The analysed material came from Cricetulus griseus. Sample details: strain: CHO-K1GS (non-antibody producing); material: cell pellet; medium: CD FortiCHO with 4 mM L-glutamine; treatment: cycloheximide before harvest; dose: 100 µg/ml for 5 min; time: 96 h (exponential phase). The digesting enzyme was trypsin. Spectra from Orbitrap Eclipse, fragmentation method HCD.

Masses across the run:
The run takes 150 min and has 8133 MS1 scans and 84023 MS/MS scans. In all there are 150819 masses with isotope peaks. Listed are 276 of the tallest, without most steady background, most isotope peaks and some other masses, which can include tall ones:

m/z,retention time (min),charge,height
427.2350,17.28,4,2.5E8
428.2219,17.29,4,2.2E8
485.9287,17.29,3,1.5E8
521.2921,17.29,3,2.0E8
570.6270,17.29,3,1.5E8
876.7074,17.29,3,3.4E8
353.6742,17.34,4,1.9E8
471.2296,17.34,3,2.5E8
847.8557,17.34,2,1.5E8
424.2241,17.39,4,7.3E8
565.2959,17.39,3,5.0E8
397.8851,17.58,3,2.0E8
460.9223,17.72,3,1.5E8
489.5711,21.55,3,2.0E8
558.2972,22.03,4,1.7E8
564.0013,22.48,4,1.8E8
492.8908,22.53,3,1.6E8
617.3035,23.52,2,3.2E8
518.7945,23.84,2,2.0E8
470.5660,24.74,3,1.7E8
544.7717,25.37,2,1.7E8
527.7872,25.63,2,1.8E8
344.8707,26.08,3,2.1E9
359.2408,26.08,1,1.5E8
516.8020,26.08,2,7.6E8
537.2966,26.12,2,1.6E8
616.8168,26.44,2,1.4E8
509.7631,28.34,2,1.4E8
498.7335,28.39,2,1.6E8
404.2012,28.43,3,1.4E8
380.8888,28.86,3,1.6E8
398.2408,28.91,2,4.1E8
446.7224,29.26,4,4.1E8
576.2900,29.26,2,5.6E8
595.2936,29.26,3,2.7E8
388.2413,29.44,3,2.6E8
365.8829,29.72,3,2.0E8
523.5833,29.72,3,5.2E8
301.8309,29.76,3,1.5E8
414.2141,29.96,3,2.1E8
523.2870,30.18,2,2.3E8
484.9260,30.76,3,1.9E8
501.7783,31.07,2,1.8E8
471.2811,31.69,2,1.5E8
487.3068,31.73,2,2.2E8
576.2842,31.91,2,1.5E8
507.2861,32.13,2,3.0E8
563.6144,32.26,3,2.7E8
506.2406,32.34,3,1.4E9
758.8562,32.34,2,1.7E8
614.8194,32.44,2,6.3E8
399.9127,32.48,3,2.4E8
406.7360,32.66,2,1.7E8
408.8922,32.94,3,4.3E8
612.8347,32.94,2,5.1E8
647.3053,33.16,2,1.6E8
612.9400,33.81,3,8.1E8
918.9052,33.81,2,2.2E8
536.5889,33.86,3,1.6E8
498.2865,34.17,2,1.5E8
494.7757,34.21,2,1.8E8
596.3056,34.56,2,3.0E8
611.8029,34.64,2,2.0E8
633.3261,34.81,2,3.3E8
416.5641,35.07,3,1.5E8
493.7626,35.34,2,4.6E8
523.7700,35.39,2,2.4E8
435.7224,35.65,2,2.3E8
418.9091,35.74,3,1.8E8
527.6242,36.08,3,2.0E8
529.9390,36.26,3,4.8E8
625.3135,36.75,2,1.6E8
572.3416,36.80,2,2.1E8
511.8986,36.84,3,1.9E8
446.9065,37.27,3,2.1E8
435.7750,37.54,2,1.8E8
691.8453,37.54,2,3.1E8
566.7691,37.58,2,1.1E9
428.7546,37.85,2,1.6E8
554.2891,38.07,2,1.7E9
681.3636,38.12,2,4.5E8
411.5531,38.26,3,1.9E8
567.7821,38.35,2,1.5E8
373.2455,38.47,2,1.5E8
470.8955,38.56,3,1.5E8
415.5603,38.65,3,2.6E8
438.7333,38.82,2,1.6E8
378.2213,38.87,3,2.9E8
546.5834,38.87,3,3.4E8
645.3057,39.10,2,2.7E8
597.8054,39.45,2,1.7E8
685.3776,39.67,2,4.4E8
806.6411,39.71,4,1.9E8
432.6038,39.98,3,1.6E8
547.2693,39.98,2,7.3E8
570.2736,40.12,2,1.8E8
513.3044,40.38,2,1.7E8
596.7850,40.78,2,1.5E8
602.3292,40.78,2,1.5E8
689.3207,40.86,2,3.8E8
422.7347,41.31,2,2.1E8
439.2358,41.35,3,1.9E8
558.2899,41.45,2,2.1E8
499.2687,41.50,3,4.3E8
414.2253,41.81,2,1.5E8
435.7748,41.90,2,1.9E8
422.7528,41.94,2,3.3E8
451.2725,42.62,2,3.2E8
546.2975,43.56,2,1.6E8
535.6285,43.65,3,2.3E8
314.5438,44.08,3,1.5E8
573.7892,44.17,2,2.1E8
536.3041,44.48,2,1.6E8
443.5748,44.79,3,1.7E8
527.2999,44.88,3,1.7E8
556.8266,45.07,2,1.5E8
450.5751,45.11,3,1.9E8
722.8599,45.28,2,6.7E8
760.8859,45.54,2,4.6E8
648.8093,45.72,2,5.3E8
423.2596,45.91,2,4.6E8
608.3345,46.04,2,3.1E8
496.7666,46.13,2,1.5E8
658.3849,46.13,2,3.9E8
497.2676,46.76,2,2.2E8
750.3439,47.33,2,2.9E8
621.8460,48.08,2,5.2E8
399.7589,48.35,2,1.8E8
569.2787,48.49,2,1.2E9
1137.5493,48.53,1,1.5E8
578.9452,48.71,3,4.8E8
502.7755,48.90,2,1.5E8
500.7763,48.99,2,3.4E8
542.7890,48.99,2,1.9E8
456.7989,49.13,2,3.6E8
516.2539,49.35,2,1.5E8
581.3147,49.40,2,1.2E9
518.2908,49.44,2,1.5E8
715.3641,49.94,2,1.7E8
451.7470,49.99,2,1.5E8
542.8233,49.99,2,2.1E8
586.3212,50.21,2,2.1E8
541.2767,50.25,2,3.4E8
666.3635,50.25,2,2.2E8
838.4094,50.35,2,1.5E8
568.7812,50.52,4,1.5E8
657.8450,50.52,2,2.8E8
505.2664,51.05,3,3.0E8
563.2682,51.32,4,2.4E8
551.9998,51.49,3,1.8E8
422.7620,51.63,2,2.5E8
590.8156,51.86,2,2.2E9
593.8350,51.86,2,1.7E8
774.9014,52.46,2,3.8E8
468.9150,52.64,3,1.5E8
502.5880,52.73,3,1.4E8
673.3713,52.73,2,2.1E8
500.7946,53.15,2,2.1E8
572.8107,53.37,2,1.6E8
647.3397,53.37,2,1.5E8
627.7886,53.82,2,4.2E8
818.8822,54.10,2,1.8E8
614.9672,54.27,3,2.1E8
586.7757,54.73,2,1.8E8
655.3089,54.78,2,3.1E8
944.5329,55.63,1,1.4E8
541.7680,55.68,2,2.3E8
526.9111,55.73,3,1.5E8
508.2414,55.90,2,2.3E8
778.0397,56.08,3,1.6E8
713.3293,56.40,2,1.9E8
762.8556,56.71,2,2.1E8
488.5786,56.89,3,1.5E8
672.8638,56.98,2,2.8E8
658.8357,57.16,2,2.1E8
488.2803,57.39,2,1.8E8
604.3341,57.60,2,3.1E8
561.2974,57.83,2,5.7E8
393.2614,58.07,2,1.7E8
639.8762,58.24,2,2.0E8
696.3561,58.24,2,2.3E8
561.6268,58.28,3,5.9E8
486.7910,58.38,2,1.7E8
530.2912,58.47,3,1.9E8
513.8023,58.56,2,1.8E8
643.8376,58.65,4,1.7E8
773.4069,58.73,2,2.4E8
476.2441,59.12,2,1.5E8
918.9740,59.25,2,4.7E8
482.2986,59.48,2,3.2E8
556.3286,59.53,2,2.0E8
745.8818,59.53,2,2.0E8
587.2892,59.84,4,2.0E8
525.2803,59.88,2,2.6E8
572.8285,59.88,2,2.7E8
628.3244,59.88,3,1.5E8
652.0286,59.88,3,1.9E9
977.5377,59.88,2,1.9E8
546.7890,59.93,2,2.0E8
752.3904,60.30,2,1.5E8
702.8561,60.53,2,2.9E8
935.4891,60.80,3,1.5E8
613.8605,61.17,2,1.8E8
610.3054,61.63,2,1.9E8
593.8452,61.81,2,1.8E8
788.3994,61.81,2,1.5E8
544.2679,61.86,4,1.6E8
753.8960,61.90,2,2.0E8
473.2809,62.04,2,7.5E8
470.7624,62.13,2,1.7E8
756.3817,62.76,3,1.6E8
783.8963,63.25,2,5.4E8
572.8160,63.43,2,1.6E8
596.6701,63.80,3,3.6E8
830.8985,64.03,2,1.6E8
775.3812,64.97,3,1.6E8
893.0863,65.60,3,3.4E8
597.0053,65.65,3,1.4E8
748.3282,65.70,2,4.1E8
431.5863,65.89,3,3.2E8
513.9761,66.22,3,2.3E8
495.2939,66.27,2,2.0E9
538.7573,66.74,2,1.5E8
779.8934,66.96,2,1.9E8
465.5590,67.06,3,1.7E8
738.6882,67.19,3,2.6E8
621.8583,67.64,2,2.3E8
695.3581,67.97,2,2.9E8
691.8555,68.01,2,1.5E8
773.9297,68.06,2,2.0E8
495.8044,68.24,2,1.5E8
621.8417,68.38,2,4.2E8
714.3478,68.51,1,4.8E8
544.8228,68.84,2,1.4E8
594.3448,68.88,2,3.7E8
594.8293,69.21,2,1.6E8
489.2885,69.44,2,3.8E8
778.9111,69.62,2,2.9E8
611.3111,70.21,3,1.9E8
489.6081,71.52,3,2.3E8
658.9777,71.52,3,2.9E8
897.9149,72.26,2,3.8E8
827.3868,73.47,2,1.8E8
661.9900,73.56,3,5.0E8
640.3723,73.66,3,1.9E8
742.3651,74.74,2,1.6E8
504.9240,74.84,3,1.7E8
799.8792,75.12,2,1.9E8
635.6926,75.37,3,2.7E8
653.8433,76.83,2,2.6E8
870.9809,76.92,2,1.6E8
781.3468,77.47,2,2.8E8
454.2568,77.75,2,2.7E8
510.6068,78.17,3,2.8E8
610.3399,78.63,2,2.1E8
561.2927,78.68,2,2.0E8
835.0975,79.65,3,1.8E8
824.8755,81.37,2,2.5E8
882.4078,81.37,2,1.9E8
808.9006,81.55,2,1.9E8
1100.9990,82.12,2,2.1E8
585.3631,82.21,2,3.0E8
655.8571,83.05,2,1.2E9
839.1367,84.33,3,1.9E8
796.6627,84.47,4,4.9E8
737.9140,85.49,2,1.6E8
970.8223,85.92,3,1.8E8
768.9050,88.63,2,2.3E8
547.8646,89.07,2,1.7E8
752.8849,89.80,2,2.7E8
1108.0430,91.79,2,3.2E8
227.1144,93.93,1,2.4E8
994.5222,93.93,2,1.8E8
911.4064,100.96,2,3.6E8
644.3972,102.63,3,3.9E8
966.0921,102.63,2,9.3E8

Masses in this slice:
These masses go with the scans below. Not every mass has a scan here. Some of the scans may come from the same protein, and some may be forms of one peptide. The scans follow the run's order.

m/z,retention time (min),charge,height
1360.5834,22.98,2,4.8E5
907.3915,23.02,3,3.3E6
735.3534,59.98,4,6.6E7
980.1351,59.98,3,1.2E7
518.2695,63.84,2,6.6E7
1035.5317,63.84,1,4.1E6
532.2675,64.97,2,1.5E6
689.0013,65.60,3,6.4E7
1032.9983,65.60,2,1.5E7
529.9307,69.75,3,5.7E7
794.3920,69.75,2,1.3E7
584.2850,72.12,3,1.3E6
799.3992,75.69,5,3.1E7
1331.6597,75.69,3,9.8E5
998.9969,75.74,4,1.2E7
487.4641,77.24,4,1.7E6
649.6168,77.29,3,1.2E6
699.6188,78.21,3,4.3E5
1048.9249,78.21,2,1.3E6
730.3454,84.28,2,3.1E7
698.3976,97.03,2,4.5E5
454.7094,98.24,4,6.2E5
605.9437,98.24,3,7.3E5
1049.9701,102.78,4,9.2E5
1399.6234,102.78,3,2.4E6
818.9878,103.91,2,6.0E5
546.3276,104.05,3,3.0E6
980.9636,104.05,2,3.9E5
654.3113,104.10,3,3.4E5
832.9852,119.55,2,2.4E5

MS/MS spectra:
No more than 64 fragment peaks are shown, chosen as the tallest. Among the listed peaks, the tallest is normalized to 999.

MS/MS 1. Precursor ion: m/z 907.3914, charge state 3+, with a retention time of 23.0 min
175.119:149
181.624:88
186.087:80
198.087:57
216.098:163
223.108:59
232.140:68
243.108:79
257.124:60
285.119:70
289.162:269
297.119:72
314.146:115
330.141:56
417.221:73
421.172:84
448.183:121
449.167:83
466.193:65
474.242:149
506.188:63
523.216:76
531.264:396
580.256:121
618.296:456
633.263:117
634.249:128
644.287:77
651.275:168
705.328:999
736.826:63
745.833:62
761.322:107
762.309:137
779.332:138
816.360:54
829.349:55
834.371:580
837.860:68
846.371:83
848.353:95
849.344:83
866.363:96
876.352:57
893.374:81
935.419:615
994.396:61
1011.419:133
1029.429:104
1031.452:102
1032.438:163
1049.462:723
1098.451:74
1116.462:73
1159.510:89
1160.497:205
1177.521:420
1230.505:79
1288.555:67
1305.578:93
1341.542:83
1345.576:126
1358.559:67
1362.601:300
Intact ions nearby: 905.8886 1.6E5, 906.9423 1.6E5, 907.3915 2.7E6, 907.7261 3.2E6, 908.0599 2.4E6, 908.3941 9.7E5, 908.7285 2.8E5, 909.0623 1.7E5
Candidate: QSSYGQQSYSNQGQQNTESSGGQGGR
Confidence: 99%
Protein: TATA-binding protein-associated factor 2N-like protein (H671_7g18643, A0A061I2P9)
What each peak is: y1 = 175.12; int(GQ) = 186.09; b2-H2O = 198.09; b2 = 216.10; y2 = 232.14; int(NQ) = 243.11; int(QQ) = 257.12; b3-H2O = 285.12; y3 = 289.16; int(GQQ) = 314.15; int(SNQ) = 330.14; y4 = 417.22; b4-H2O = 448.18; b4-NH3 = 449.17; b4 = 466.19; y5 = 474.24; b5-NH3 = 506.19; b5 = 523.22; y6 = 531.26; y12-H2O++ = 580.26; y7 = 618.30; b6-H2O = 633.26; b6-NH3 = 634.25; y13-H2O++ = 644.29; b6 = 651.28; y8 = 705.33; y15-H2O++ = 736.83; y15++ = 745.83; b7-H2O = 761.32; b7-NH3 = 762.31; b7 = 779.33; y9-H2O = 816.36; y9 = 834.37; y17-NH3++ = 837.86; y17++ = 846.37; b8-H2O = 848.35; b8-NH3 = 849.34; b8 = 866.36; y10 = 935.42; b9-H2O = 1011.42; b9 = 1029.43; y11-H2O = 1031.45; y11-NH3 = 1032.44; y11 = 1049.46; b10-H2O = 1098.45; b10 = 1116.46; y12-H2O = 1159.51; y12-NH3 = 1160.50; y12 = 1177.52; b11 = 1230.51; y13-NH3 = 1288.56; y13 = 1305.58; b12-NH3 = 1341.54; y14-NH3 = 1345.58; b12 = 1358.56; y14 = 1362.60

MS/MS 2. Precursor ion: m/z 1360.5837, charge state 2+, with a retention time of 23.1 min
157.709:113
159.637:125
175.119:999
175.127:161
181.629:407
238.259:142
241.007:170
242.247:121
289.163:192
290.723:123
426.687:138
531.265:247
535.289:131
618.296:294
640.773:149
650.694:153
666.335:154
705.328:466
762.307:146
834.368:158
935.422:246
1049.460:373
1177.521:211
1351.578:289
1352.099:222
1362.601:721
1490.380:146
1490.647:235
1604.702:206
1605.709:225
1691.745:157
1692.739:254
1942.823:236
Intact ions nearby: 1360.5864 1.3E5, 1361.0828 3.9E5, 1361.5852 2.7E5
Same neutral mass as scan 1, at another charge and at about the same time. Shared peaks include scan 1's y6, y7, y8, y9, y10, y11, y12 and y14.
Candidate: QSSYGQQSYSNQGQQNTESSGGQGGR
Confidence: 99%
Protein: TATA-binding protein-associated factor 2N-like protein (H671_7g18643, A0A061I2P9)
What each peak is: y1 = 175.12; y3 = 289.16; y6 = 531.27; y7 = 618.30; y8 = 705.33; b7-NH3 = 762.31; y9 = 834.37; y10 = 935.42; y11 = 1049.46; y12 = 1177.52; parent-H2O++ = 1351.58; y14 = 1362.60; y15 = 1490.65; y16 = 1604.70; y16 isotope = 1605.71; y17 = 1691.75; y17 isotope = 1692.74

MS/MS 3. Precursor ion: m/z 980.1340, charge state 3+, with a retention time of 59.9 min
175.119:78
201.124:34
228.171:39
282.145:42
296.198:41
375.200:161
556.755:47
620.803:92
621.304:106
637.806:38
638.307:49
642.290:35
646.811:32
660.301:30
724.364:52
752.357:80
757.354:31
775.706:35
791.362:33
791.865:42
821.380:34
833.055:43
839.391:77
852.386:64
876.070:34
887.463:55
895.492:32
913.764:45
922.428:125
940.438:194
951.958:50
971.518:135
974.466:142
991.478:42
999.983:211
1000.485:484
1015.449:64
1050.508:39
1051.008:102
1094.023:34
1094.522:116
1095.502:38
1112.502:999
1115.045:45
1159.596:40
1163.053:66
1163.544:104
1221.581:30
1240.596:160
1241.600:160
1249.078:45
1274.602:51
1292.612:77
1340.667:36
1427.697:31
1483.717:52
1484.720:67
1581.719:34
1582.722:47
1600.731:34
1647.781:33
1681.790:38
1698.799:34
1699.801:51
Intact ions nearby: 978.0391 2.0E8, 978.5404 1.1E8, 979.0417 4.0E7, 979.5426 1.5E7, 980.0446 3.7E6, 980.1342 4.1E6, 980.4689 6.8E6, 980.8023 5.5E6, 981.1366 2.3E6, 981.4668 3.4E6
Candidate: LSLEGDHSTPPSAYGSVKPYTNFDAER
Confidence: 99%
Protein: Annexin (Anxa2, A0A8C2QG32)
What each peak is: y1 = 175.12; b2 = 201.12; int(VK) = 228.17; int(PPS) = 282.15; b3-H2O = 296.20; y3 = 375.20; y9++ = 556.76; y10++ = 620.80; y10++ isotope = 621.30; b13-H2O++ = 637.81; b13-H2O++ isotope = 638.31; b13++ = 646.81; a7 = 724.36; b7 = 752.36; b16-H2O++ = 791.36; b16-H2O++ isotope = 791.87; b8-H2O = 821.38; b8 = 839.39; y7 = 852.39; b9-H2O = 922.43; b9 = 940.44; parent-NH3+++ = 974.47; y18-NH3++ = 991.48; y18++ = 999.98; y18++ isotope = 1000.49; y8 = 1015.45; y19++ = 1050.51; y20++ = 1094.02; y9 = 1112.50; b12 = 1221.58; y10 = 1240.60; y10 isotope = 1241.60; b13-H2O = 1274.60; b13 = 1292.61; y13 = 1483.72; y13 isotope = 1484.72; b16-H2O = 1581.72; b16-H2O isotope = 1582.72; b17 = 1698.80; y15-H2O = 1699.80

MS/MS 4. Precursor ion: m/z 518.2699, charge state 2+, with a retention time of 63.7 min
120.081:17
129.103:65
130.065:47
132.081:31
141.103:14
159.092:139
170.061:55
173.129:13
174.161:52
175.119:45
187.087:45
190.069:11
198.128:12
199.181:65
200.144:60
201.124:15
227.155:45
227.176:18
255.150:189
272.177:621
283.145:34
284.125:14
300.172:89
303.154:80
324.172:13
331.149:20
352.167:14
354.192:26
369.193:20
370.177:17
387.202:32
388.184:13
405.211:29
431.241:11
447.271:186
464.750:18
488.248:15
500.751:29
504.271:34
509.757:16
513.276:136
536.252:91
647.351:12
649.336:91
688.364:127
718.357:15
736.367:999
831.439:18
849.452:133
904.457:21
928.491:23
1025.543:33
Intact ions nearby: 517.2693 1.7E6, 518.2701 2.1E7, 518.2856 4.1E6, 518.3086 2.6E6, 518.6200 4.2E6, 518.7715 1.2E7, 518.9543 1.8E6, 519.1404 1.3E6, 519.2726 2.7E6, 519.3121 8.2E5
Candidate: WISIMTER
Confidence: 99%
Protein: Annexin (Anxa2, A0A8C2QG32)
What each peak is: Imm-W = 159.09; int(IS-CO) = 173.13; y1 = 175.12; int(IS) = 201.12; a2 = 272.18; b2 = 300.17; b3-H2O = 369.19; b3 = 387.20; y3-NH3 = 388.18; y3 = 405.21; parent-NH3++ = 509.76; y4 = 536.25; y5 = 649.34; y6-H2O = 718.36; y6 = 736.37; y7-H2O = 831.44; y7 = 849.45

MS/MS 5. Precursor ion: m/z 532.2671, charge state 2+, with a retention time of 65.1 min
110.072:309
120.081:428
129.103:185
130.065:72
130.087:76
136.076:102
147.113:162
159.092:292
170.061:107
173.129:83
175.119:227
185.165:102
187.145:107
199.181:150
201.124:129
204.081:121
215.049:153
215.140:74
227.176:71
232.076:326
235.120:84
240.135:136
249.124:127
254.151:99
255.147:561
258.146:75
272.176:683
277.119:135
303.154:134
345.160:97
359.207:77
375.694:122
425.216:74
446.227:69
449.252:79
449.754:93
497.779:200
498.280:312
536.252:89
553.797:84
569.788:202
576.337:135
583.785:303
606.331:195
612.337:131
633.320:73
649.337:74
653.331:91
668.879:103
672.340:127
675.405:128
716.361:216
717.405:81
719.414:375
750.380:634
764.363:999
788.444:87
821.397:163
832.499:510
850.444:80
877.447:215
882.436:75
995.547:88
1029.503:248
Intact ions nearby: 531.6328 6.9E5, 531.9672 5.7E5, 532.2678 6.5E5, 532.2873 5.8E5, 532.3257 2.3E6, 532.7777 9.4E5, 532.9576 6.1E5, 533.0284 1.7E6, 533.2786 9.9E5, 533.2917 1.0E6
Against scan 4, this peptide measures about 27.99 Da heavier. Recurring here: scan 4's y1, y4 and y5. Shifted by that mass: scan 4's y6 to 764.36, y7 to 877.45.
Candidate: WIS[Formyl]IMTER
Confidence: 90%
Protein: Annexin (Anxa2, A0A8C2QG32)
What each peak is: Imm-W = 159.09; y1 = 175.12; a2 = 272.18; y4 = 536.25; y5 = 649.34; y6 = 764.36; y7 = 877.45

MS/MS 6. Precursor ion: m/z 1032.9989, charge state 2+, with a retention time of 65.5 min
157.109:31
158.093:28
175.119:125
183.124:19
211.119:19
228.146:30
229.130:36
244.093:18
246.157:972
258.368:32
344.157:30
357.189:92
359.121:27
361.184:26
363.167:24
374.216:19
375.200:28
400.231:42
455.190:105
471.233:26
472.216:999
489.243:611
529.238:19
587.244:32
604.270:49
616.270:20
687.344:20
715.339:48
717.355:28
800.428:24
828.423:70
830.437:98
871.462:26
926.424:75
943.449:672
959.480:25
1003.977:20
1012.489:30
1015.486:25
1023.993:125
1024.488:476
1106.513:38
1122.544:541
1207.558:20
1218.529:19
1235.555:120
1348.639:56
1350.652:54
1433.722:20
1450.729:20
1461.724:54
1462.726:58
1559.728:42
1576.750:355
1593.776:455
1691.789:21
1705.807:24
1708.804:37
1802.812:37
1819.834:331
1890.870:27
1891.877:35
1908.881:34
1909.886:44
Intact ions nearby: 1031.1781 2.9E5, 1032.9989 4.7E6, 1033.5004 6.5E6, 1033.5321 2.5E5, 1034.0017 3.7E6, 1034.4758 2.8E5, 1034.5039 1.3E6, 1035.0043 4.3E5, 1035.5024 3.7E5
Candidate: RAEDGSVIDYELIDQDAR
Confidence: 99%
Protein: Annexin (Anxa2, A0A8C2QG32)
What each peak is: y1-H2O = 157.11; y1-NH3 = 158.09; y1 = 175.12; b2-NH3 = 211.12; b2 = 228.15; y2-NH3 = 229.13; int(DQ) = 244.09; y2 = 246.16; y3-NH3 = 344.16; b3 = 357.19; int(DQD) = 359.12; y3 = 361.18; b4-NH3 = 455.19; y4-H2O = 471.23; b4 = 472.22; y4 = 489.24; b5 = 529.24; y5-NH3 = 587.24; y5 = 604.27; b6 = 616.27; a7 = 687.34; b7 = 715.34; y6 = 717.36; a8 = 800.43; b8 = 828.42; y7 = 830.44; b9-NH3 = 926.42; b9 = 943.45; y8 = 959.48; parent-H2O++ = 1023.99; parent-NH3++ = 1024.49; b10 = 1106.51; y9 = 1122.54; a11 = 1207.56; b11-NH3 = 1218.53; b11 = 1235.56; b12 = 1348.64; y11 = 1350.65; a13 = 1433.72; b13 = 1461.72; b13 isotope = 1462.73; b14-NH3 = 1559.73; b14 = 1576.75; y14 = 1593.78; y15-NH3 = 1691.79; y15 = 1708.80; b16-NH3 = 1802.81; b16 = 1819.83; b17 = 1890.87; b17 isotope = 1891.88; y17 = 1908.88; y17 isotope = 1909.89

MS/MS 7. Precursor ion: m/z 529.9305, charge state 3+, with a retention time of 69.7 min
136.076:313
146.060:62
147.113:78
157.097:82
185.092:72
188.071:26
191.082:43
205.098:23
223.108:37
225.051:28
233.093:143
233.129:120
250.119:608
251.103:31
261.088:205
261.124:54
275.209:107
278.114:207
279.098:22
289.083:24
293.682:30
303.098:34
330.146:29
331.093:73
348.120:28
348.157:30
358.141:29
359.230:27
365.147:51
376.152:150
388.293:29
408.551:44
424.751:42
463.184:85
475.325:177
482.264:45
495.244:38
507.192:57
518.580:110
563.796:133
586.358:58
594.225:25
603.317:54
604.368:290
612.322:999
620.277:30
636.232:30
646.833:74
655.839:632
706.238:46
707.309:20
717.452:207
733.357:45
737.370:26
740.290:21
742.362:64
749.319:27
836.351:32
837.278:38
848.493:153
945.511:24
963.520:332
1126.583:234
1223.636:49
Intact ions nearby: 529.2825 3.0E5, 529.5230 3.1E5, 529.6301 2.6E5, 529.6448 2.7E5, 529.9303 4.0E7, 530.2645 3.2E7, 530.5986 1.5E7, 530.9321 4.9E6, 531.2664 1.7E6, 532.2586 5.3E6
Candidate: NYSPYDMLESIKK
Confidence: 99%
Protein: Annexin (Anxa2, A0A8C2QG32)
What each peak is: Imm-Y = 136.08; y1 = 147.11; int(SP-CO) = 157.10; int(SP) = 185.09; int(YS-CO) = 223.11; int(YS-H2O) = 233.09; int(PY-CO) = 233.13; a2 = 250.12; int(YS) = 251.10; b2-NH3 = 261.09; int(PY) = 261.12; y2 = 275.21; b2 = 278.11; int(YD) = 279.10; y5-H2O++ = 293.68; int(YSP-H2O) = 330.15; b3-NH3 = 348.12; int(YSP) = 348.16; y6++ = 359.23; b3 = 365.15; int(PYD) = 376.15; y3 = 388.29; y10+++ = 408.55; y7++ = 424.75; int(SPYD) = 463.18; y4 = 475.33; y8++ = 482.26; int(PYDM) = 507.19; y9++ = 563.80; y5-H2O = 586.36; y10-H2O++ = 603.32; y5 = 604.37; y10++ = 612.32; int(PYDML) = 620.28; y11-H2O++ = 646.83; y11++ = 655.84; y6 = 717.45; y12++ = 737.37; b6 = 740.29; int(PYDMLE) = 749.32; y7 = 848.49; y8-H2O = 945.51; y8 = 963.52; y9 = 1126.58; y10 = 1223.64

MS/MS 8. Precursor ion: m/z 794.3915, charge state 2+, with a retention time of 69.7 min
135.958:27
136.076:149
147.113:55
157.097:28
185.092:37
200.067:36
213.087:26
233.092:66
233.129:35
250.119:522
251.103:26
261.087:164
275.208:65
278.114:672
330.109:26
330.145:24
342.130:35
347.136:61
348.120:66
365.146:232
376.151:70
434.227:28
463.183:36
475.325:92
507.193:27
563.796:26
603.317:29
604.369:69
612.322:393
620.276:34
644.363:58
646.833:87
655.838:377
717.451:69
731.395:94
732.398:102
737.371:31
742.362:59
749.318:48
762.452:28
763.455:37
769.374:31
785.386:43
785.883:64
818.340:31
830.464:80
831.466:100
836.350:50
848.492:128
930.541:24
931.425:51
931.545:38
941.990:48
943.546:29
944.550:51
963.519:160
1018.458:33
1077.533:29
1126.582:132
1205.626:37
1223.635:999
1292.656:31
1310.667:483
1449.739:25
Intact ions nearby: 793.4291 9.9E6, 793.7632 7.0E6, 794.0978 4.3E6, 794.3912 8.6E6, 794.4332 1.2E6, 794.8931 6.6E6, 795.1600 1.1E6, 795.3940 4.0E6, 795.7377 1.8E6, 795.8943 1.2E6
Same neutral mass as scan 7, at another charge and at about the same time. The peaks in common include scan 7's y7, y8, y9, y9++, y10, y10++, y11++ and y12++.
Candidate: NYSPYDMLESIKK
Confidence: 99%
Protein: Annexin (Anxa2, A0A8C2QG32)
What each peak is: Imm-Y = 136.08; y1 = 147.11; int(SP-CO) = 157.10; int(SP) = 185.09; int(YS-H2O) = 233.09; a2 = 250.12; int(YS) = 251.10; b2-NH3 = 261.09; y2 = 275.21; b2 = 278.11; b3-H2O = 347.14; b3-NH3 = 348.12; b3 = 365.15; int(PYD) = 376.15; int(SPYD) = 463.18; y4 = 475.33; int(PYDM) = 507.19; y9++ = 563.80; y10-H2O++ = 603.32; y5 = 604.37; y10++ = 612.32; int(PYDML) = 620.28; y11-H2O++ = 646.83; y11++ = 655.84; y6 = 717.45; y12++ = 737.37; int(PYDMLE) = 749.32; parent-H2O++ = 785.39; parent-NH3++ = 785.88; y7-NH3 = 831.47; y7 = 848.49; y8 = 963.52; y9 = 1126.58; y10-H2O = 1205.63; y10 = 1223.64; y11-H2O = 1292.66; y11 = 1310.67
Likely co-fragmented peptide: ASKPLPPAPAPDEYLVSPITGEK, 3+, precursor 793.10. Ions: y4 = 434.23; y6 = 644.36; y7 = 731.40; b8 = 762.45; y8 = 830.46; b10 = 930.54; y9 = 943.55

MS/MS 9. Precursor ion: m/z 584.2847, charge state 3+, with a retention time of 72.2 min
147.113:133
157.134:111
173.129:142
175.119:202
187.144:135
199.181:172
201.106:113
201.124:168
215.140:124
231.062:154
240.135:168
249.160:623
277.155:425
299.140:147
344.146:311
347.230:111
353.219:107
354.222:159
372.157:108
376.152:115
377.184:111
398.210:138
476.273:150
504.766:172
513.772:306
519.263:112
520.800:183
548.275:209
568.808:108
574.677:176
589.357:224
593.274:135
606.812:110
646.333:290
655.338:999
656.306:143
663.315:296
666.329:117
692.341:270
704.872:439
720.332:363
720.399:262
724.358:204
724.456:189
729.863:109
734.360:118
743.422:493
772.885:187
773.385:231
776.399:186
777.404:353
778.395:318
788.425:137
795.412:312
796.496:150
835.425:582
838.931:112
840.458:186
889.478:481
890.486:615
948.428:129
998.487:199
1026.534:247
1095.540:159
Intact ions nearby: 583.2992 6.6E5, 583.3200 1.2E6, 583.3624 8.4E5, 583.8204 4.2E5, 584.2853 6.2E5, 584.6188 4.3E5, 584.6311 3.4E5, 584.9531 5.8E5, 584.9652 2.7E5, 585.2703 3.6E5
Candidate: YKNYSPYDMLESIK
Confidence: 99%
Protein: Annexin (Anxa2, A0A8C2QG32)
What each peak is: y1 = 147.11; y3 = 347.23; b6++ = 377.18; y4 = 476.27; y9++ = 548.28; y5 = 589.36; b5 = 656.31; y6 = 720.40; y7 = 835.43; y8 = 998.49; y9 = 1095.54

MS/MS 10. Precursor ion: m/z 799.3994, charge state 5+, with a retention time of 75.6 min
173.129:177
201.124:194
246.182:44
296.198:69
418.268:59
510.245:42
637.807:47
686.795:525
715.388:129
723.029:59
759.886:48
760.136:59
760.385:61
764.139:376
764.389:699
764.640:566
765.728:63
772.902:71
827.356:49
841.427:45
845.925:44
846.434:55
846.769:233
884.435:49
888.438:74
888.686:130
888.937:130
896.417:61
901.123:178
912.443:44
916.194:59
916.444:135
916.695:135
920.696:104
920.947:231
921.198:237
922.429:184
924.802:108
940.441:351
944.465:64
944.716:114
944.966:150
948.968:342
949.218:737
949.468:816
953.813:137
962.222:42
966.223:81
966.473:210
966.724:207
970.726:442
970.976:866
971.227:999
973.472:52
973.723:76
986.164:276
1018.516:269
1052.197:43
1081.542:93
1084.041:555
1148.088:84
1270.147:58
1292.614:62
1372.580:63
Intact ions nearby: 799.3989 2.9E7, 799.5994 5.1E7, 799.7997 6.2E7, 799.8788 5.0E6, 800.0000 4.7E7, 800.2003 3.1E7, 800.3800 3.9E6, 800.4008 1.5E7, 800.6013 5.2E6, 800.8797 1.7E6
Against scan 3, the neutral mass is about 1054.58 Da heavier. Shared peaks include that scan's b2, b9 and b13. Moved by the same mass, divided by the ion's charge: scan 3's y9++ to 1084.04 (y19++ here), y10++ to 1148.09 (y20++ here).
Candidate: LSLEGDHSTPPSAYGSVKPYTNFDAERDALNIETAVK
Confidence: 90%
Protein: Annexin (Anxa2, A0A8C2QG32)
What each peak is: a2 = 173.13; b2 = 201.12; y2 = 246.18; b3-H2O = 296.20; y4 = 418.27; b10-H2O++ = 510.25; b13-H2O++ = 637.81; y13++ = 715.39; y19+++ = 723.03; y14-NH3++ = 764.39; y20+++ = 765.73; y14++ = 772.90; y15++ = 846.43; y23+++ = 846.77; y24+++ = 901.12; a9 = 912.44; b9-H2O = 922.43; y25+++ = 924.80; b9 = 940.44; y26+++ = 953.81; y27+++ = 986.16; y28+++ = 1018.52; y29+++ = 1052.20; y19++ = 1084.04; y20++ = 1148.09; b13 = 1292.61

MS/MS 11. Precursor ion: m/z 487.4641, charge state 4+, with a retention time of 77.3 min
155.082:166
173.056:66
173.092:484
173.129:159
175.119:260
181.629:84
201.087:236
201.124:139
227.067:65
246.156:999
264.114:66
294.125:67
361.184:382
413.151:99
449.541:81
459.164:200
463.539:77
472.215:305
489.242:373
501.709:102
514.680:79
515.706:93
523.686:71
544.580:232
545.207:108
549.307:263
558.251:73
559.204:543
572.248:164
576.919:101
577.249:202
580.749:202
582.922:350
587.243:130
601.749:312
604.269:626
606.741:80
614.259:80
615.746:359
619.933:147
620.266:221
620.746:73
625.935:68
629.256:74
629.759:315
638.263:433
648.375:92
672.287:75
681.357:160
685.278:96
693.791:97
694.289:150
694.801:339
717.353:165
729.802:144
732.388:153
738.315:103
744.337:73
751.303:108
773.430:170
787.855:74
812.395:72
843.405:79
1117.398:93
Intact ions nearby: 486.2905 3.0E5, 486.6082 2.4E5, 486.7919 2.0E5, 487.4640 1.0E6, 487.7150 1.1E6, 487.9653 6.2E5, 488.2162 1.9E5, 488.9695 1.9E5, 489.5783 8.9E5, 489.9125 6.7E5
Relative to scan 6, this peptide measures about 118.16 Da lighter. Recurring here: scan 6's y1, y2, y3, y4, y5 and y6. Shifted by that mass: that scan's b11 to 1117.40 (b10 here).
Candidate: AEDGSVIDYELIDQDAR with a calcium ion in place of two protons (+37.947 Da); the site is not settled
Confidence: 90%
Protein: Annexin (Anxa2, A0A8C2QG32)
What each peak is: int(DG) = 173.06; a2 = 173.09; y1 = 175.12; b2 = 201.09; y2 = 246.16; y5-NH3++ = 294.13; y3 = 361.18; y4-NH3 = 472.22; y4 = 489.24; y5-NH3 = 587.24; y5 = 604.27; y10-H2O++ = 629.26; y10++ = 638.26; y11++ = 694.80; y6 = 717.35; y12++ = 744.34; y13++ = 787.86; b10 = 1117.40

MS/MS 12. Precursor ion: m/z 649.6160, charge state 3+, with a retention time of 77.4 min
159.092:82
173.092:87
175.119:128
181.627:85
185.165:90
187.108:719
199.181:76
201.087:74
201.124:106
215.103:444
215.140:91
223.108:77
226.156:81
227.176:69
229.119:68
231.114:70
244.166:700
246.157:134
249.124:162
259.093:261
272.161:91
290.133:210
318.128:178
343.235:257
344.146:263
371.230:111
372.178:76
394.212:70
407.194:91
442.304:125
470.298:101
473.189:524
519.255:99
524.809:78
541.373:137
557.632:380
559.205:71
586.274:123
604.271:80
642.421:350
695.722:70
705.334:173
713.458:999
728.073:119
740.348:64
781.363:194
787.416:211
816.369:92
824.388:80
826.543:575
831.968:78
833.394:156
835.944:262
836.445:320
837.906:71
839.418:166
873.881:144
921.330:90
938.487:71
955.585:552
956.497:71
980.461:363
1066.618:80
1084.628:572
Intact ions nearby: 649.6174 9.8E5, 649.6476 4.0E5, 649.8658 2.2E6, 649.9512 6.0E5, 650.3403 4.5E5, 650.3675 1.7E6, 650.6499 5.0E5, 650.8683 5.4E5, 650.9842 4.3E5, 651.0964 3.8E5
Candidate: AEDGSVIDYELIDQDAR + a calcium ion in place of two protons (+37.947 Da) (site open)
Confidence: 35%
Protein: Annexin (Anxa2, A0A8C2QG32), if the peptide is right
What each peak is: a2 = 173.09; y1 = 175.12; b2 = 201.09; y2 = 246.16; y5 = 604.27; y14++ = 816.37; y15++ = 873.88

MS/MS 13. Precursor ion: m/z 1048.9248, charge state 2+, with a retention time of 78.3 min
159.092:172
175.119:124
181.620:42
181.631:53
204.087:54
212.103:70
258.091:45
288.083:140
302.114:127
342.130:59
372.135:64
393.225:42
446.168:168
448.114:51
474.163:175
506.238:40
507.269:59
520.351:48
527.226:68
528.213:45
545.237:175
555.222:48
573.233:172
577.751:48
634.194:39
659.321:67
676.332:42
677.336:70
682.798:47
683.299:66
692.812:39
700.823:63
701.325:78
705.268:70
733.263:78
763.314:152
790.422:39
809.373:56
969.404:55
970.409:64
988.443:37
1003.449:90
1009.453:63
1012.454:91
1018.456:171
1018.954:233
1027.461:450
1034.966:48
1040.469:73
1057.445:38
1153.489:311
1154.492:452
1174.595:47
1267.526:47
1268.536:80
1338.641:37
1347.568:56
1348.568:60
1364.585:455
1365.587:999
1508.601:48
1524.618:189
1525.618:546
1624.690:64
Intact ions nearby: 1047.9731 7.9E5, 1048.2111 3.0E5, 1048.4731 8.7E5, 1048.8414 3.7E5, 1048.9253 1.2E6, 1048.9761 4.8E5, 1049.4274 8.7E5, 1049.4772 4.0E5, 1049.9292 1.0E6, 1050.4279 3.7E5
Candidate: N[Deamidated]GDWVC[Carbamidomethyl]PNPSC[Carbamidomethyl]GNMNFAR
Confidence: 98%
Protein: TATA-binding protein-associated factor 2N-like protein (H671_7g18643, A0A061I2P9)
What each peak is: Imm-W = 159.09; y1 = 175.12; b3 = 288.08; int(C[Carbamidomethyl]PN) = 372.14; y3 = 393.23; a4 = 446.17; b4 = 474.16; y4 = 507.27; a5 = 545.24; b5-H2O = 555.22; b5 = 573.23; y12++ = 682.80; y12++ isotope = 683.30; a6 = 705.27; b6 = 733.26; y7 = 809.37; y8 = 969.40; y8 isotope = 970.41; y10 = 1153.49; y11 = 1267.53; y12-NH3 = 1347.57; y12-NH3 isotope = 1348.57; y12 = 1364.59; y13 = 1524.62

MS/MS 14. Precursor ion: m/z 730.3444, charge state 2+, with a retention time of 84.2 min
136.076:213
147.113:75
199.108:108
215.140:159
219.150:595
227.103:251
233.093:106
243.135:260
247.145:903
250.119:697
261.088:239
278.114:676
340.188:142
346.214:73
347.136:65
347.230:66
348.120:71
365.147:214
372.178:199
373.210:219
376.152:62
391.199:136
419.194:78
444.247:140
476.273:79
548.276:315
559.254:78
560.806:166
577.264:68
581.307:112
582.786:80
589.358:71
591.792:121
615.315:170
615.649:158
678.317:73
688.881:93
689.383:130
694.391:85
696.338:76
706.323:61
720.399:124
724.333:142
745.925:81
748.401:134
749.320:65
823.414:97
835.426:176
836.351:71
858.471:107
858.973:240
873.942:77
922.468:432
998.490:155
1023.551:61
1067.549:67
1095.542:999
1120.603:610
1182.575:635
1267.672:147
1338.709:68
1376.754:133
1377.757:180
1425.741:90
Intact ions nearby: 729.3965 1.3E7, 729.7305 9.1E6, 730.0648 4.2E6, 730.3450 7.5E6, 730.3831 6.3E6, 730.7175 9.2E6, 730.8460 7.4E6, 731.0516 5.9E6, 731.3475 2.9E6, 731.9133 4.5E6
Relative to scan 8, this peptide measures about 128.09 Da lighter. Recurring here: that scan's b2, b3 and y1. Moved by the same mass: scan 8's y4 to 347.23 (y3 here), y5 to 476.27 (y4 here), y6 to 589.36 (y5 here), y7 to 720.40 (y6 here), y8 to 835.43 (y7 here).
Candidate: NYSPYDMLESIK
Confidence: 99%
Protein: Annexin (Anxa2, A0A8C2QG32)
What each peak is: Imm-Y = 136.08; y1 = 147.11; int(LE-CO) = 215.14; int(LE) = 243.14; a2 = 250.12; b2-NH3 = 261.09; b2 = 278.11; b3-H2O = 347.14; y3 = 347.23; b3-NH3 = 348.12; b3 = 365.15; int(PYD) = 376.15; y4 = 476.27; y9++ = 548.28; y10-H2O++ = 582.79; y5 = 589.36; y10++ = 591.79; y6 = 720.40; int(PYDMLE) = 749.32; y7 = 835.43; y8 = 998.49; y9 = 1095.54; y10 = 1182.58
Likely co-fragmented peptide: VFVPTGYSAFPSEILHAPEK, 3+, precursor 730.38. Ions: b2 = 247.15; b3 = 346.21; y3 = 373.21; y4 = 444.25; y5 = 581.31; y6 = 694.39; b9 = 922.47; y9 = 1023.55; y10 = 1120.60; y11 = 1267.67; y12 = 1338.71; y13 = 1425.74

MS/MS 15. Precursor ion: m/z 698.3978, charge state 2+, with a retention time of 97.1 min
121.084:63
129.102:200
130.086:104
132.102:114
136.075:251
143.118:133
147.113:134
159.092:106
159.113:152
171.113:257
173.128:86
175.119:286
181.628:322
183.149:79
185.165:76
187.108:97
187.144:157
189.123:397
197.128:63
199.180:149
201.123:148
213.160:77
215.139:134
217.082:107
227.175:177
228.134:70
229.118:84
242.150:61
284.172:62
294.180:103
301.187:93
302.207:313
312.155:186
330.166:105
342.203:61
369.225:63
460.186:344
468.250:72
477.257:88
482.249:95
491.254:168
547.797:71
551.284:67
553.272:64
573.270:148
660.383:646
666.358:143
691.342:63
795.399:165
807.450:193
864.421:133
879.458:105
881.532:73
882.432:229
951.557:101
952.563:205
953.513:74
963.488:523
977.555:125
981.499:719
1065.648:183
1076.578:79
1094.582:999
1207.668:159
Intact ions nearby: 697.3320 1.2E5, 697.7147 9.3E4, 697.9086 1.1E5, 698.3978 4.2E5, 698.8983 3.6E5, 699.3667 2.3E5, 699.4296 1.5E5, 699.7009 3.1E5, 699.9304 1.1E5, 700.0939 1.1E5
Candidate: SALSGHLESVILGL
Confidence: 98%
Protein: Annexin (Anxa2, A0A8C2QG32)
What each peak is: y1 = 132.10; y2-H2O = 171.11; y2 = 189.12; y3 = 302.21; int(LES-H2O) = 312.16; int(LES) = 330.17; b10-H2O++ = 482.25; b10++ = 491.25; b11++ = 547.80; b6 = 553.27; b7 = 666.36; b8 = 795.40; b9-H2O = 864.42; b9 = 882.43; b10-H2O = 963.49; b10 = 981.50; b11-H2O = 1076.58; b11 = 1094.58; b12 = 1207.67

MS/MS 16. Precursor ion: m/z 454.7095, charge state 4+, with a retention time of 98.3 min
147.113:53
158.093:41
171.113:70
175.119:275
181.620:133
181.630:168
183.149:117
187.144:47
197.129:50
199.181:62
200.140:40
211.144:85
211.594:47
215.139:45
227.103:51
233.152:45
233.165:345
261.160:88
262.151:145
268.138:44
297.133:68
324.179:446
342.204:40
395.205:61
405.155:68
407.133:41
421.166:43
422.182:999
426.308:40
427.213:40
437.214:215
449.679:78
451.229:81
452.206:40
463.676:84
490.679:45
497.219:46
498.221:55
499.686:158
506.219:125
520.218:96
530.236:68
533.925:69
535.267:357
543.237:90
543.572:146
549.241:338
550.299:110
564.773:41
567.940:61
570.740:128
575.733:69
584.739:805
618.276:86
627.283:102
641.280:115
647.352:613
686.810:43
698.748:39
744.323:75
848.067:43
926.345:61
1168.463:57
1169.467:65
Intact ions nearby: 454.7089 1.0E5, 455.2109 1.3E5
Candidate: GLGTDEDSLIEIIC[Carbamidomethyl]SR plus a calcium ion in place of two protons (+37.947 Da), site not determined
Confidence: 90%
Protein: Annexin (Anxa2, A0A8C2QG32)
What each peak is: y1-NH3 = 158.09; b2 = 171.11; y1 = 175.12; a3 = 200.14; y3++ = 211.59; y2 = 262.15; y4++ = 268.14; y3-NH3 = 405.16; y3 = 422.18; y4 = 535.27; y11++ = 686.81; y12++ = 744.32; b9 = 926.35; b11 = 1168.46; b11 isotope = 1169.47

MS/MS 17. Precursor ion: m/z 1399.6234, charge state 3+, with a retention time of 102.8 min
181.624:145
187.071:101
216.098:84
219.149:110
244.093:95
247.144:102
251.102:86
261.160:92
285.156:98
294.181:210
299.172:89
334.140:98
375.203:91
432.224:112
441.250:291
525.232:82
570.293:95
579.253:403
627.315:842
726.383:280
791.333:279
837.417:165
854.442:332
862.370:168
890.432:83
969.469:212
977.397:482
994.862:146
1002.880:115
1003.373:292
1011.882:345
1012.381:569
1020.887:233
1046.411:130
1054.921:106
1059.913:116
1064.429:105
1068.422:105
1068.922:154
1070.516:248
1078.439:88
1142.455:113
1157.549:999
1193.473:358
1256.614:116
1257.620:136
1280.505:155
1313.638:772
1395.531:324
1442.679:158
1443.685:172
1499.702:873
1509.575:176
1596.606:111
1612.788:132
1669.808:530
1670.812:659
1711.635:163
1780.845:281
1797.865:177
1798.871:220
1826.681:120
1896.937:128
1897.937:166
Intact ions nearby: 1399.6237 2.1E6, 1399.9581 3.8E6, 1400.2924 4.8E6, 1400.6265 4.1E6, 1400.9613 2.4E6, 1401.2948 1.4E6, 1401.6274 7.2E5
Candidate: DYGSRPDADSESDNSDNNTIFVQGLGEGVSTDQVGEFFK
Confidence: 99%
Protein: TATA-binding protein-associated factor 2N-like protein (H671_7g18643, A0A061I2P9)
What each peak is: int(DA) = 187.07; int(NT) = 216.10; int(FV-CO) = 219.15; int(DQ) = 244.09; int(FV) = 247.14; a2 = 251.10; int(IF) = 261.16; int(VQG) = 285.16; y2 = 294.18; int(QGL) = 299.17; int(GEF) = 334.14; int(FVQ) = 375.20; int(FVQG) = 432.22; y3 = 441.25; y4 = 570.29; b5 = 579.25; y5 = 627.32; y6 = 726.38; b7 = 791.33; y7-NH3 = 837.42; y7 = 854.44; b8 = 862.37; y17-H2O++ = 890.43; y8 = 969.47; b9 = 977.40; b19-H2O++ = 1011.88; b19-NH3++ = 1012.38; b19++ = 1020.89; b10-H2O = 1046.41; b10 = 1064.43; b20-H2O++ = 1068.42; b20-NH3++ = 1068.92; y9 = 1070.52; b21-NH3++ = 1142.46; y10 = 1157.55; b11 = 1193.47; y11 = 1256.61; y11 isotope = 1257.62; b12 = 1280.51; y12 = 1313.64; b13 = 1395.53; y13 = 1442.68; y13 isotope = 1443.69; y14 = 1499.70; b14 = 1509.58; b15 = 1596.61; y15 = 1612.79; y16 = 1669.81; y16 isotope = 1670.81; b16 = 1711.64; y17-NH3 = 1780.85; y17 = 1797.87; y17 isotope = 1798.87; y18 = 1896.94; y18 isotope = 1897.94

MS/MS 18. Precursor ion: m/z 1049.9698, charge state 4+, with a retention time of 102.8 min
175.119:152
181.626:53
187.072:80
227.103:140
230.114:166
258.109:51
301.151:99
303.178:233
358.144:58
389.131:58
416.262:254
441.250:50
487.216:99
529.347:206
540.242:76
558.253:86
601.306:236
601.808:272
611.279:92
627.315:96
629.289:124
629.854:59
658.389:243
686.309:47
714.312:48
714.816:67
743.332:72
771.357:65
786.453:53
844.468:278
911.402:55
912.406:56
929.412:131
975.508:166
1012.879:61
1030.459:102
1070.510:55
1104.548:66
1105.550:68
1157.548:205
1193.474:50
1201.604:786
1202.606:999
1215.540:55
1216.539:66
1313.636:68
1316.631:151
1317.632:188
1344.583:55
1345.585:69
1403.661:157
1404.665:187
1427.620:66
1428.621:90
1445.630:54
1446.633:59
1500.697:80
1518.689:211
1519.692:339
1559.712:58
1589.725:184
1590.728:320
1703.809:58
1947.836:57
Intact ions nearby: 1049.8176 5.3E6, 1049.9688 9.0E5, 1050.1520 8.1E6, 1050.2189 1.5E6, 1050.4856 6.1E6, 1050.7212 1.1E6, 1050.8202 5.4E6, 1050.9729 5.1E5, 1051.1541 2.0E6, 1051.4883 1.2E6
Same neutral mass as scan 17, in a different charge state and at about the same time. Shared peaks include scan 17's b11, y3, y5, y9, y10 and y12.
Candidate: DYGSRPDADSESDNSDNNTIFVQGLGEGVSTDQVGEFFK
Confidence: 60%
Protein: TATA-binding protein-associated factor 2N-like protein (H671_7g18643, A0A061I2P9), if the peptide is right
What each peak is: y3 = 441.25; y5 = 627.32; y9 = 1070.51; y10 = 1157.55; b11 = 1193.47; y12 = 1313.64
Likely co-fragmented peptide: TQAGEAAGGWTGQETLADSDPEMWELLQR, 3+, precursor 1049.82. Ions: y1 = 175.12; b2 = 230.11; b3 = 301.15; y2 = 303.18; y3 = 416.26; b5 = 487.22; y4 = 529.35; b6 = 558.25; b7 = 629.29; y5 = 658.39; b8 = 686.31; b9 = 743.33; y6 = 844.47; b10 = 929.41; y7 = 975.51; b11 = 1030.46; y8 = 1104.55; y9 = 1201.60; b13 = 1215.54; y10 = 1316.63; b14 = 1344.58; y11 = 1403.66; b15 = 1445.63; y12 = 1518.69; y13 = 1589.73

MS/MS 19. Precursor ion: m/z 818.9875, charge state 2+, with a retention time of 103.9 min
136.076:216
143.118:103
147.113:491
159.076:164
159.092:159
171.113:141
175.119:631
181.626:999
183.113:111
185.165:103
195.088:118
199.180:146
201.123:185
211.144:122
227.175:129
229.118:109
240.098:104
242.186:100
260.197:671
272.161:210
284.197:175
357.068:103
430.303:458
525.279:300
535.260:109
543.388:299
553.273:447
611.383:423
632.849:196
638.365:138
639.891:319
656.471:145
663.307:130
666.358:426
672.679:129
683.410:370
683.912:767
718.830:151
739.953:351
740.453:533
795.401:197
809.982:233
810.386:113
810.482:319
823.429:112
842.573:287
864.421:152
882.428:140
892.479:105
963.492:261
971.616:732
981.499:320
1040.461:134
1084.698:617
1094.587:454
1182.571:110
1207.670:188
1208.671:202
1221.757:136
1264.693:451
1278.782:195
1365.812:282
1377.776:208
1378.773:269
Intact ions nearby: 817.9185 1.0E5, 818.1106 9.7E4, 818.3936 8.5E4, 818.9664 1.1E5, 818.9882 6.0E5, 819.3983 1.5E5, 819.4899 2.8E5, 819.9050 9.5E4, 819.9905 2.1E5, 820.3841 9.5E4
Compared with scan 15, this peptide measures about 241.18 Da heavier. The peaks in common include scan 15's b6, b7, b8, b9, b10, b11 and b12. Shifted by that mass: that scan's y2 to 430.30 (y4 here), y3 to 543.39 (y5 here).
Candidate: SALSGHLESVILGLLK
Confidence: 99%
Protein: Annexin (Anxa2, A0A8C2QG32)
What each peak is: int(LG-CO) = 143.12; y1 = 147.11; b2 = 159.08; int(LG) = 171.11; int(LS-H2O) = 183.11; int(GH) = 195.09; int(IL-CO) = 199.18; int(LS) = 201.12; int(IL) = 227.18; y2-H2O = 242.19; y2 = 260.20; b3 = 272.16; int(ILG) = 284.20; y4 = 430.30; a6 = 525.28; b6-H2O = 535.26; y5 = 543.39; b6 = 553.27; y11++ = 611.38; b13++ = 632.85; a7 = 638.37; y12++ = 639.89; y6 = 656.47; b7 = 666.36; y13++ = 683.41; y14++ = 739.95; y14++ isotope = 740.45; b8 = 795.40; parent-H2O++ = 809.98; parent-H2O++ isotope = 810.48; y8 = 842.57; b9-H2O = 864.42; b9 = 882.43; b10-H2O = 963.49; y9 = 971.62; b10 = 981.50; y10 = 1084.70; b11 = 1094.59; b12 = 1207.67; b12 isotope = 1208.67; y11 = 1221.76; b13 = 1264.69; y12 = 1278.78; y13 = 1365.81; b14 = 1377.78; b14 isotope = 1378.77

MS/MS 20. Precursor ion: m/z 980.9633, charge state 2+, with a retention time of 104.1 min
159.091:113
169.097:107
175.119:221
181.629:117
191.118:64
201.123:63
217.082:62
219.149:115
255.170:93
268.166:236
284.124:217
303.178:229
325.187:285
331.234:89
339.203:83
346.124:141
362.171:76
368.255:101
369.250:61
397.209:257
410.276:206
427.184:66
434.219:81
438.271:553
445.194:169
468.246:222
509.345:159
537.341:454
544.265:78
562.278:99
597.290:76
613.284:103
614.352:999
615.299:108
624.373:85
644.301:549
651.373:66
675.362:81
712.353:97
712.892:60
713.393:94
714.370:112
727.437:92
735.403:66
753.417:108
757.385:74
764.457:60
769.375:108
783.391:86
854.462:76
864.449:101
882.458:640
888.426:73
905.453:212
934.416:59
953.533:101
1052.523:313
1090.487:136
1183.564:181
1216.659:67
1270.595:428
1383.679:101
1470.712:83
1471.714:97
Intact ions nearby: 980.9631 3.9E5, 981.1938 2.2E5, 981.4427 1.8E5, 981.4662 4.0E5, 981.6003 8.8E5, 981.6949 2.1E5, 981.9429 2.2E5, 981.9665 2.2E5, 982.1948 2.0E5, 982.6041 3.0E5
Candidate: VFDESLSMFTELQQMR
Confidence: 99%
Protein: Peptidylprolyl isomerase domain and WD repeat-containing protein 1 (H671_2g5683, A0A061IJQ1)
What each peak is: y1 = 175.12; a2 = 219.15; b3 = 362.17; y3 = 434.22; y4-H2O = 544.27; y4 = 562.28; y5 = 675.36; y7-NH3 = 888.43; y7 = 905.45; y8 = 1052.52; y9 = 1183.56; y10 = 1270.60; y11 = 1383.68; y12 = 1470.71; y12 isotope = 1471.71
Likely co-fragmented peptide: AFEETQIDIPGGGSHGGSSMSLWEVMQSDMIPEDQR, 4+, precursor 981.19. Ions: y2 = 303.18; y5 = 644.30; y6 = 757.39; b8 = 934.42; y9 = 1090.49

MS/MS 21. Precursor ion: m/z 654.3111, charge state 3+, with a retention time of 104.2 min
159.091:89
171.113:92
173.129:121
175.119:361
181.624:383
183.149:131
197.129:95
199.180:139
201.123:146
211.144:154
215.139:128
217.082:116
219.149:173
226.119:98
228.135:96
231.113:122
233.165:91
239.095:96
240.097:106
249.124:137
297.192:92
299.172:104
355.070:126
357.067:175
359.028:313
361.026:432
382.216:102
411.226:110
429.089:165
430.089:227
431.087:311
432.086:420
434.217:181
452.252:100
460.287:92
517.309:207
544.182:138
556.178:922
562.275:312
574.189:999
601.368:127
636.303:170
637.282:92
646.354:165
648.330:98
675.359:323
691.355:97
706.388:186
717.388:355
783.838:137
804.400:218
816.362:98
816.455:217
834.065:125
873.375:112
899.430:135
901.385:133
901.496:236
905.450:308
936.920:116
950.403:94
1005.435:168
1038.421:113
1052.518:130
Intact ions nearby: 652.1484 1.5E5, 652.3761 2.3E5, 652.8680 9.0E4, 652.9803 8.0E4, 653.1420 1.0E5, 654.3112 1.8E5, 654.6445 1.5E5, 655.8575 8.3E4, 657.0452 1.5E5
The same neutral mass as scan 20, at another charge and at about the same time. Recurring here: that scan's y1, y3, y4, y5, y7 and y8.
Candidate: VFDESLSMFTELQQMR
Confidence: 90%
Protein: Peptidylprolyl isomerase domain and WD repeat-containing protein 1 (H671_2g5683, A0A061IJQ1)
What each peak is: y1 = 175.12; a2 = 219.15; y3 = 434.22; y4 = 562.28; y5 = 675.36; y6 = 804.40; y7 = 905.45; y8 = 1052.52

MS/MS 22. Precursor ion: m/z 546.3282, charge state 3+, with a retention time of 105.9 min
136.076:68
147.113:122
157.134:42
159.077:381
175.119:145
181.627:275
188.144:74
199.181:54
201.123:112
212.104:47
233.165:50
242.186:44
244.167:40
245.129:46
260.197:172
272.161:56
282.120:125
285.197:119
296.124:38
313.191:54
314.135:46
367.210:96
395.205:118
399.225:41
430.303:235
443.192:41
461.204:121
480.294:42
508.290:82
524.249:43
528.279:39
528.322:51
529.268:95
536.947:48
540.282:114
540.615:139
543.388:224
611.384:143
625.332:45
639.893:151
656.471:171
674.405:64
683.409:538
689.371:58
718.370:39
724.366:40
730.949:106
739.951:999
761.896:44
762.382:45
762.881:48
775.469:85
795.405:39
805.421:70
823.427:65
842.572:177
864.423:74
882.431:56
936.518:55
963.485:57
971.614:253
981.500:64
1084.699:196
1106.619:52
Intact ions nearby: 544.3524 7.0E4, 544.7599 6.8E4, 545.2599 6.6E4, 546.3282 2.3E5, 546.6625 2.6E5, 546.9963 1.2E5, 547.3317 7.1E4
The same neutral mass as scan 19, at another charge, but 2 min later. Recurring here: that scan's y6, y8, y9, y10, y11++, y12++, y13++ and y14++.
Candidate: SALSGHLESVILGLLK
Confidence: 99%
Protein: Annexin (Anxa2, A0A8C2QG32)
What each peak is: y1 = 147.11; b2 = 159.08; int(LS) = 201.12; y2-H2O = 242.19; a3 = 244.17; y2 = 260.20; b3 = 272.16; int(SGH) = 282.12; int(LSGH) = 395.21; y4 = 430.30; y5 = 543.39; y11++ = 611.38; y12++ = 639.89; y6 = 656.47; y13-H2O++ = 674.41; y13++ = 683.41; y14-H2O++ = 730.95; y14++ = 739.95; y15++ = 775.47; b8 = 795.41; y8 = 842.57; b9-H2O = 864.42; b9 = 882.43; b10-H2O = 963.49; y9 = 971.61; b10 = 981.50; y10 = 1084.70

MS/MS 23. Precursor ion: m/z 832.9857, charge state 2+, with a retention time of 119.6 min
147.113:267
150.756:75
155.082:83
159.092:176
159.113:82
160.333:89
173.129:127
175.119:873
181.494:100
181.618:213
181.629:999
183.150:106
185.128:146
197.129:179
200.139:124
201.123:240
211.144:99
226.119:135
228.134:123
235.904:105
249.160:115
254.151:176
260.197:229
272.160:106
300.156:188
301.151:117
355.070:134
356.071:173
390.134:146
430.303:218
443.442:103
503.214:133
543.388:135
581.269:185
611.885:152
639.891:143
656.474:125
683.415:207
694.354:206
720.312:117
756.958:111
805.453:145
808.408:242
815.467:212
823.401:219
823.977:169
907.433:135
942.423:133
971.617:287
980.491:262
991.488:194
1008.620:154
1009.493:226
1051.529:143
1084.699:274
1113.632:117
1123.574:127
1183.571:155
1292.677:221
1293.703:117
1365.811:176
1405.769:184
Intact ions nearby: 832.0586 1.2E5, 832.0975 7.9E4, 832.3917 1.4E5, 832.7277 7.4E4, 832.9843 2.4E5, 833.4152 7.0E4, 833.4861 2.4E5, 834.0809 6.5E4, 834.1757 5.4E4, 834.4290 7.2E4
Candidate: [Formyl]-SALSGHLESVILGLLK
Confidence: 45%
Competing matches: S[Formyl]ALSGHLESVILGLLK, probability 40%
The peaks do not settle the modification site.
Protein: Annexin (Anxa2, A0A8C2QG32)
What each peak is (best match): y1 = 147.11; y2 = 260.20; a3 = 272.16; b3 = 300.16; y4 = 430.30; y5 = 543.39; b6 = 581.27; y12++ = 639.89; y6 = 656.47; y13++ = 683.42; b7 = 694.35; b8 = 823.40; parent-H2O++ = 823.98; y9 = 971.62; b10-H2O = 991.49; b10 = 1009.49; y10 = 1084.70; b13 = 1292.68; y13 = 1365.81; b14 = 1405.77

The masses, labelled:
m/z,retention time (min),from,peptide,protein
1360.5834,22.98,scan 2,QSSYGQQSYSNQGQQNTESSGGQGGR,TATA-binding protein-associated factor 2N-like protein (A0A061I2P9)
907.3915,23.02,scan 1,QSSYGQQSYSNQGQQNTESSGGQGGR,TATA-binding protein-associated factor 2N-like protein (A0A061I2P9)
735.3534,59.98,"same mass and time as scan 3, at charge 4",LSLEGDHSTPPSAYGSVKPYTNFDAER,Anxa2
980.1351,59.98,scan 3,LSLEGDHSTPPSAYGSVKPYTNFDAER,Anxa2
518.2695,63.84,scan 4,WISIMTER,Anxa2
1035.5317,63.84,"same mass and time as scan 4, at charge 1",WISIMTER,Anxa2
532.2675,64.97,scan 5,WIS[Formyl]IMTER,Anxa2
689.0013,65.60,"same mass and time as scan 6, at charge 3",RAEDGSVIDYELIDQDAR,Anxa2
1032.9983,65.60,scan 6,RAEDGSVIDYELIDQDAR,Anxa2
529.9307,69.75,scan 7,NYSPYDMLESIKK,Anxa2
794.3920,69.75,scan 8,NYSPYDMLESIKK,Anxa2
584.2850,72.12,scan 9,YKNYSPYDMLESIK,Anxa2
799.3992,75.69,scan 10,LSLEGDHSTPPSAYGSVKPYTNFDAERDALNIETAVK,Anxa2
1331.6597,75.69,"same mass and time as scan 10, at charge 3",LSLEGDHSTPPSAYGSVKPYTNFDAERDALNIETAVK,Anxa2
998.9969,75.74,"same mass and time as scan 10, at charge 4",LSLEGDHSTPPSAYGSVKPYTNFDAERDALNIETAVK,Anxa2
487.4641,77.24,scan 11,AEDGSVIDYELIDQDAR with a calcium ion in place of two protons (+37.947 Da) (unlocalised),Anxa2
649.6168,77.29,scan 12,AEDGSVIDYELIDQDAR with a calcium ion in place of two protons (+37.947 Da); the site is not settled (only a guess),"Anxa2, if the peptide is right"
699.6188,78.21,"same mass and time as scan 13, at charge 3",N[Deamidated]GDWVC[Carbamidomethyl]PNPSC[Carbamidomethyl]GNMNFAR,TATA-binding protein-associated factor 2N-like protein (A0A061I2P9)
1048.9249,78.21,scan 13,N[Deamidated]GDWVC[Carbamidomethyl]PNPSC[Carbamidomethyl]GNMNFAR,TATA-binding protein-associated factor 2N-like protein (A0A061I2P9)
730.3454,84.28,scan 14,NYSPYDMLESIK,Anxa2
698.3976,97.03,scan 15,SALSGHLESVILGL,Anxa2
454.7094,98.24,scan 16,GLGTDEDSLIEIIC[Carbamidomethyl]SR + a calcium ion in place of two protons (+37.947 Da) (site open),Anxa2
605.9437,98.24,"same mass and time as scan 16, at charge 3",GLGTDEDSLIEIIC[Carbamidomethyl]SR + a calcium ion in place of two protons (+37.947 Da) (site open),Anxa2
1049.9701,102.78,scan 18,DYGSRPDADSESDNSDNNTIFVQGLGEGVSTDQVGEFFK (uncertain),"TATA-binding protein-associated factor 2N-like protein (A0A061I2P9), if the peptide is right"
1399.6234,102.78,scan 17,DYGSRPDADSESDNSDNNTIFVQGLGEGVSTDQVGEFFK,TATA-binding protein-associated factor 2N-like protein (A0A061I2P9)
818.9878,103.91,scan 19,SALSGHLESVILGLLK,Anxa2
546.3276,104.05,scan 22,SALSGHLESVILGLLK,Anxa2
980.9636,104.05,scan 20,VFDESLSMFTELQQMR,Peptidylprolyl isomerase domain and WD repeat-containing protein 1 (A0A061IJQ1)
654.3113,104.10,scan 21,VFDESLSMFTELQQMR,Peptidylprolyl isomerase domain and WD repeat-containing protein 1 (A0A061IJQ1)
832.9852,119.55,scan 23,[Formyl]-SALSGHLESVILGLLK (site uncertain),Anxa2

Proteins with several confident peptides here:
- Scans 1, 2, 13 and 17: 3 peptides of TATA-binding protein-associated factor 2N-like protein (H671_7g18643, A0A061I2P9). These scans cover residues 96-121, 236-274 and 374-391 of its 605 residues. Scan 18 may belong here too.
- Scans 3, 4, 5, 6, 7, 8, 9, 10, 11, 14, 15, 16, 19, 22 and 23: 11 peptides of Annexin (Anxa2, A0A8C2QG32). These scans cover residues 11-47, 89-104, 120-135, 179-196, 213-220 and 232-246 of its 339 residues. Scan 12 may belong here too.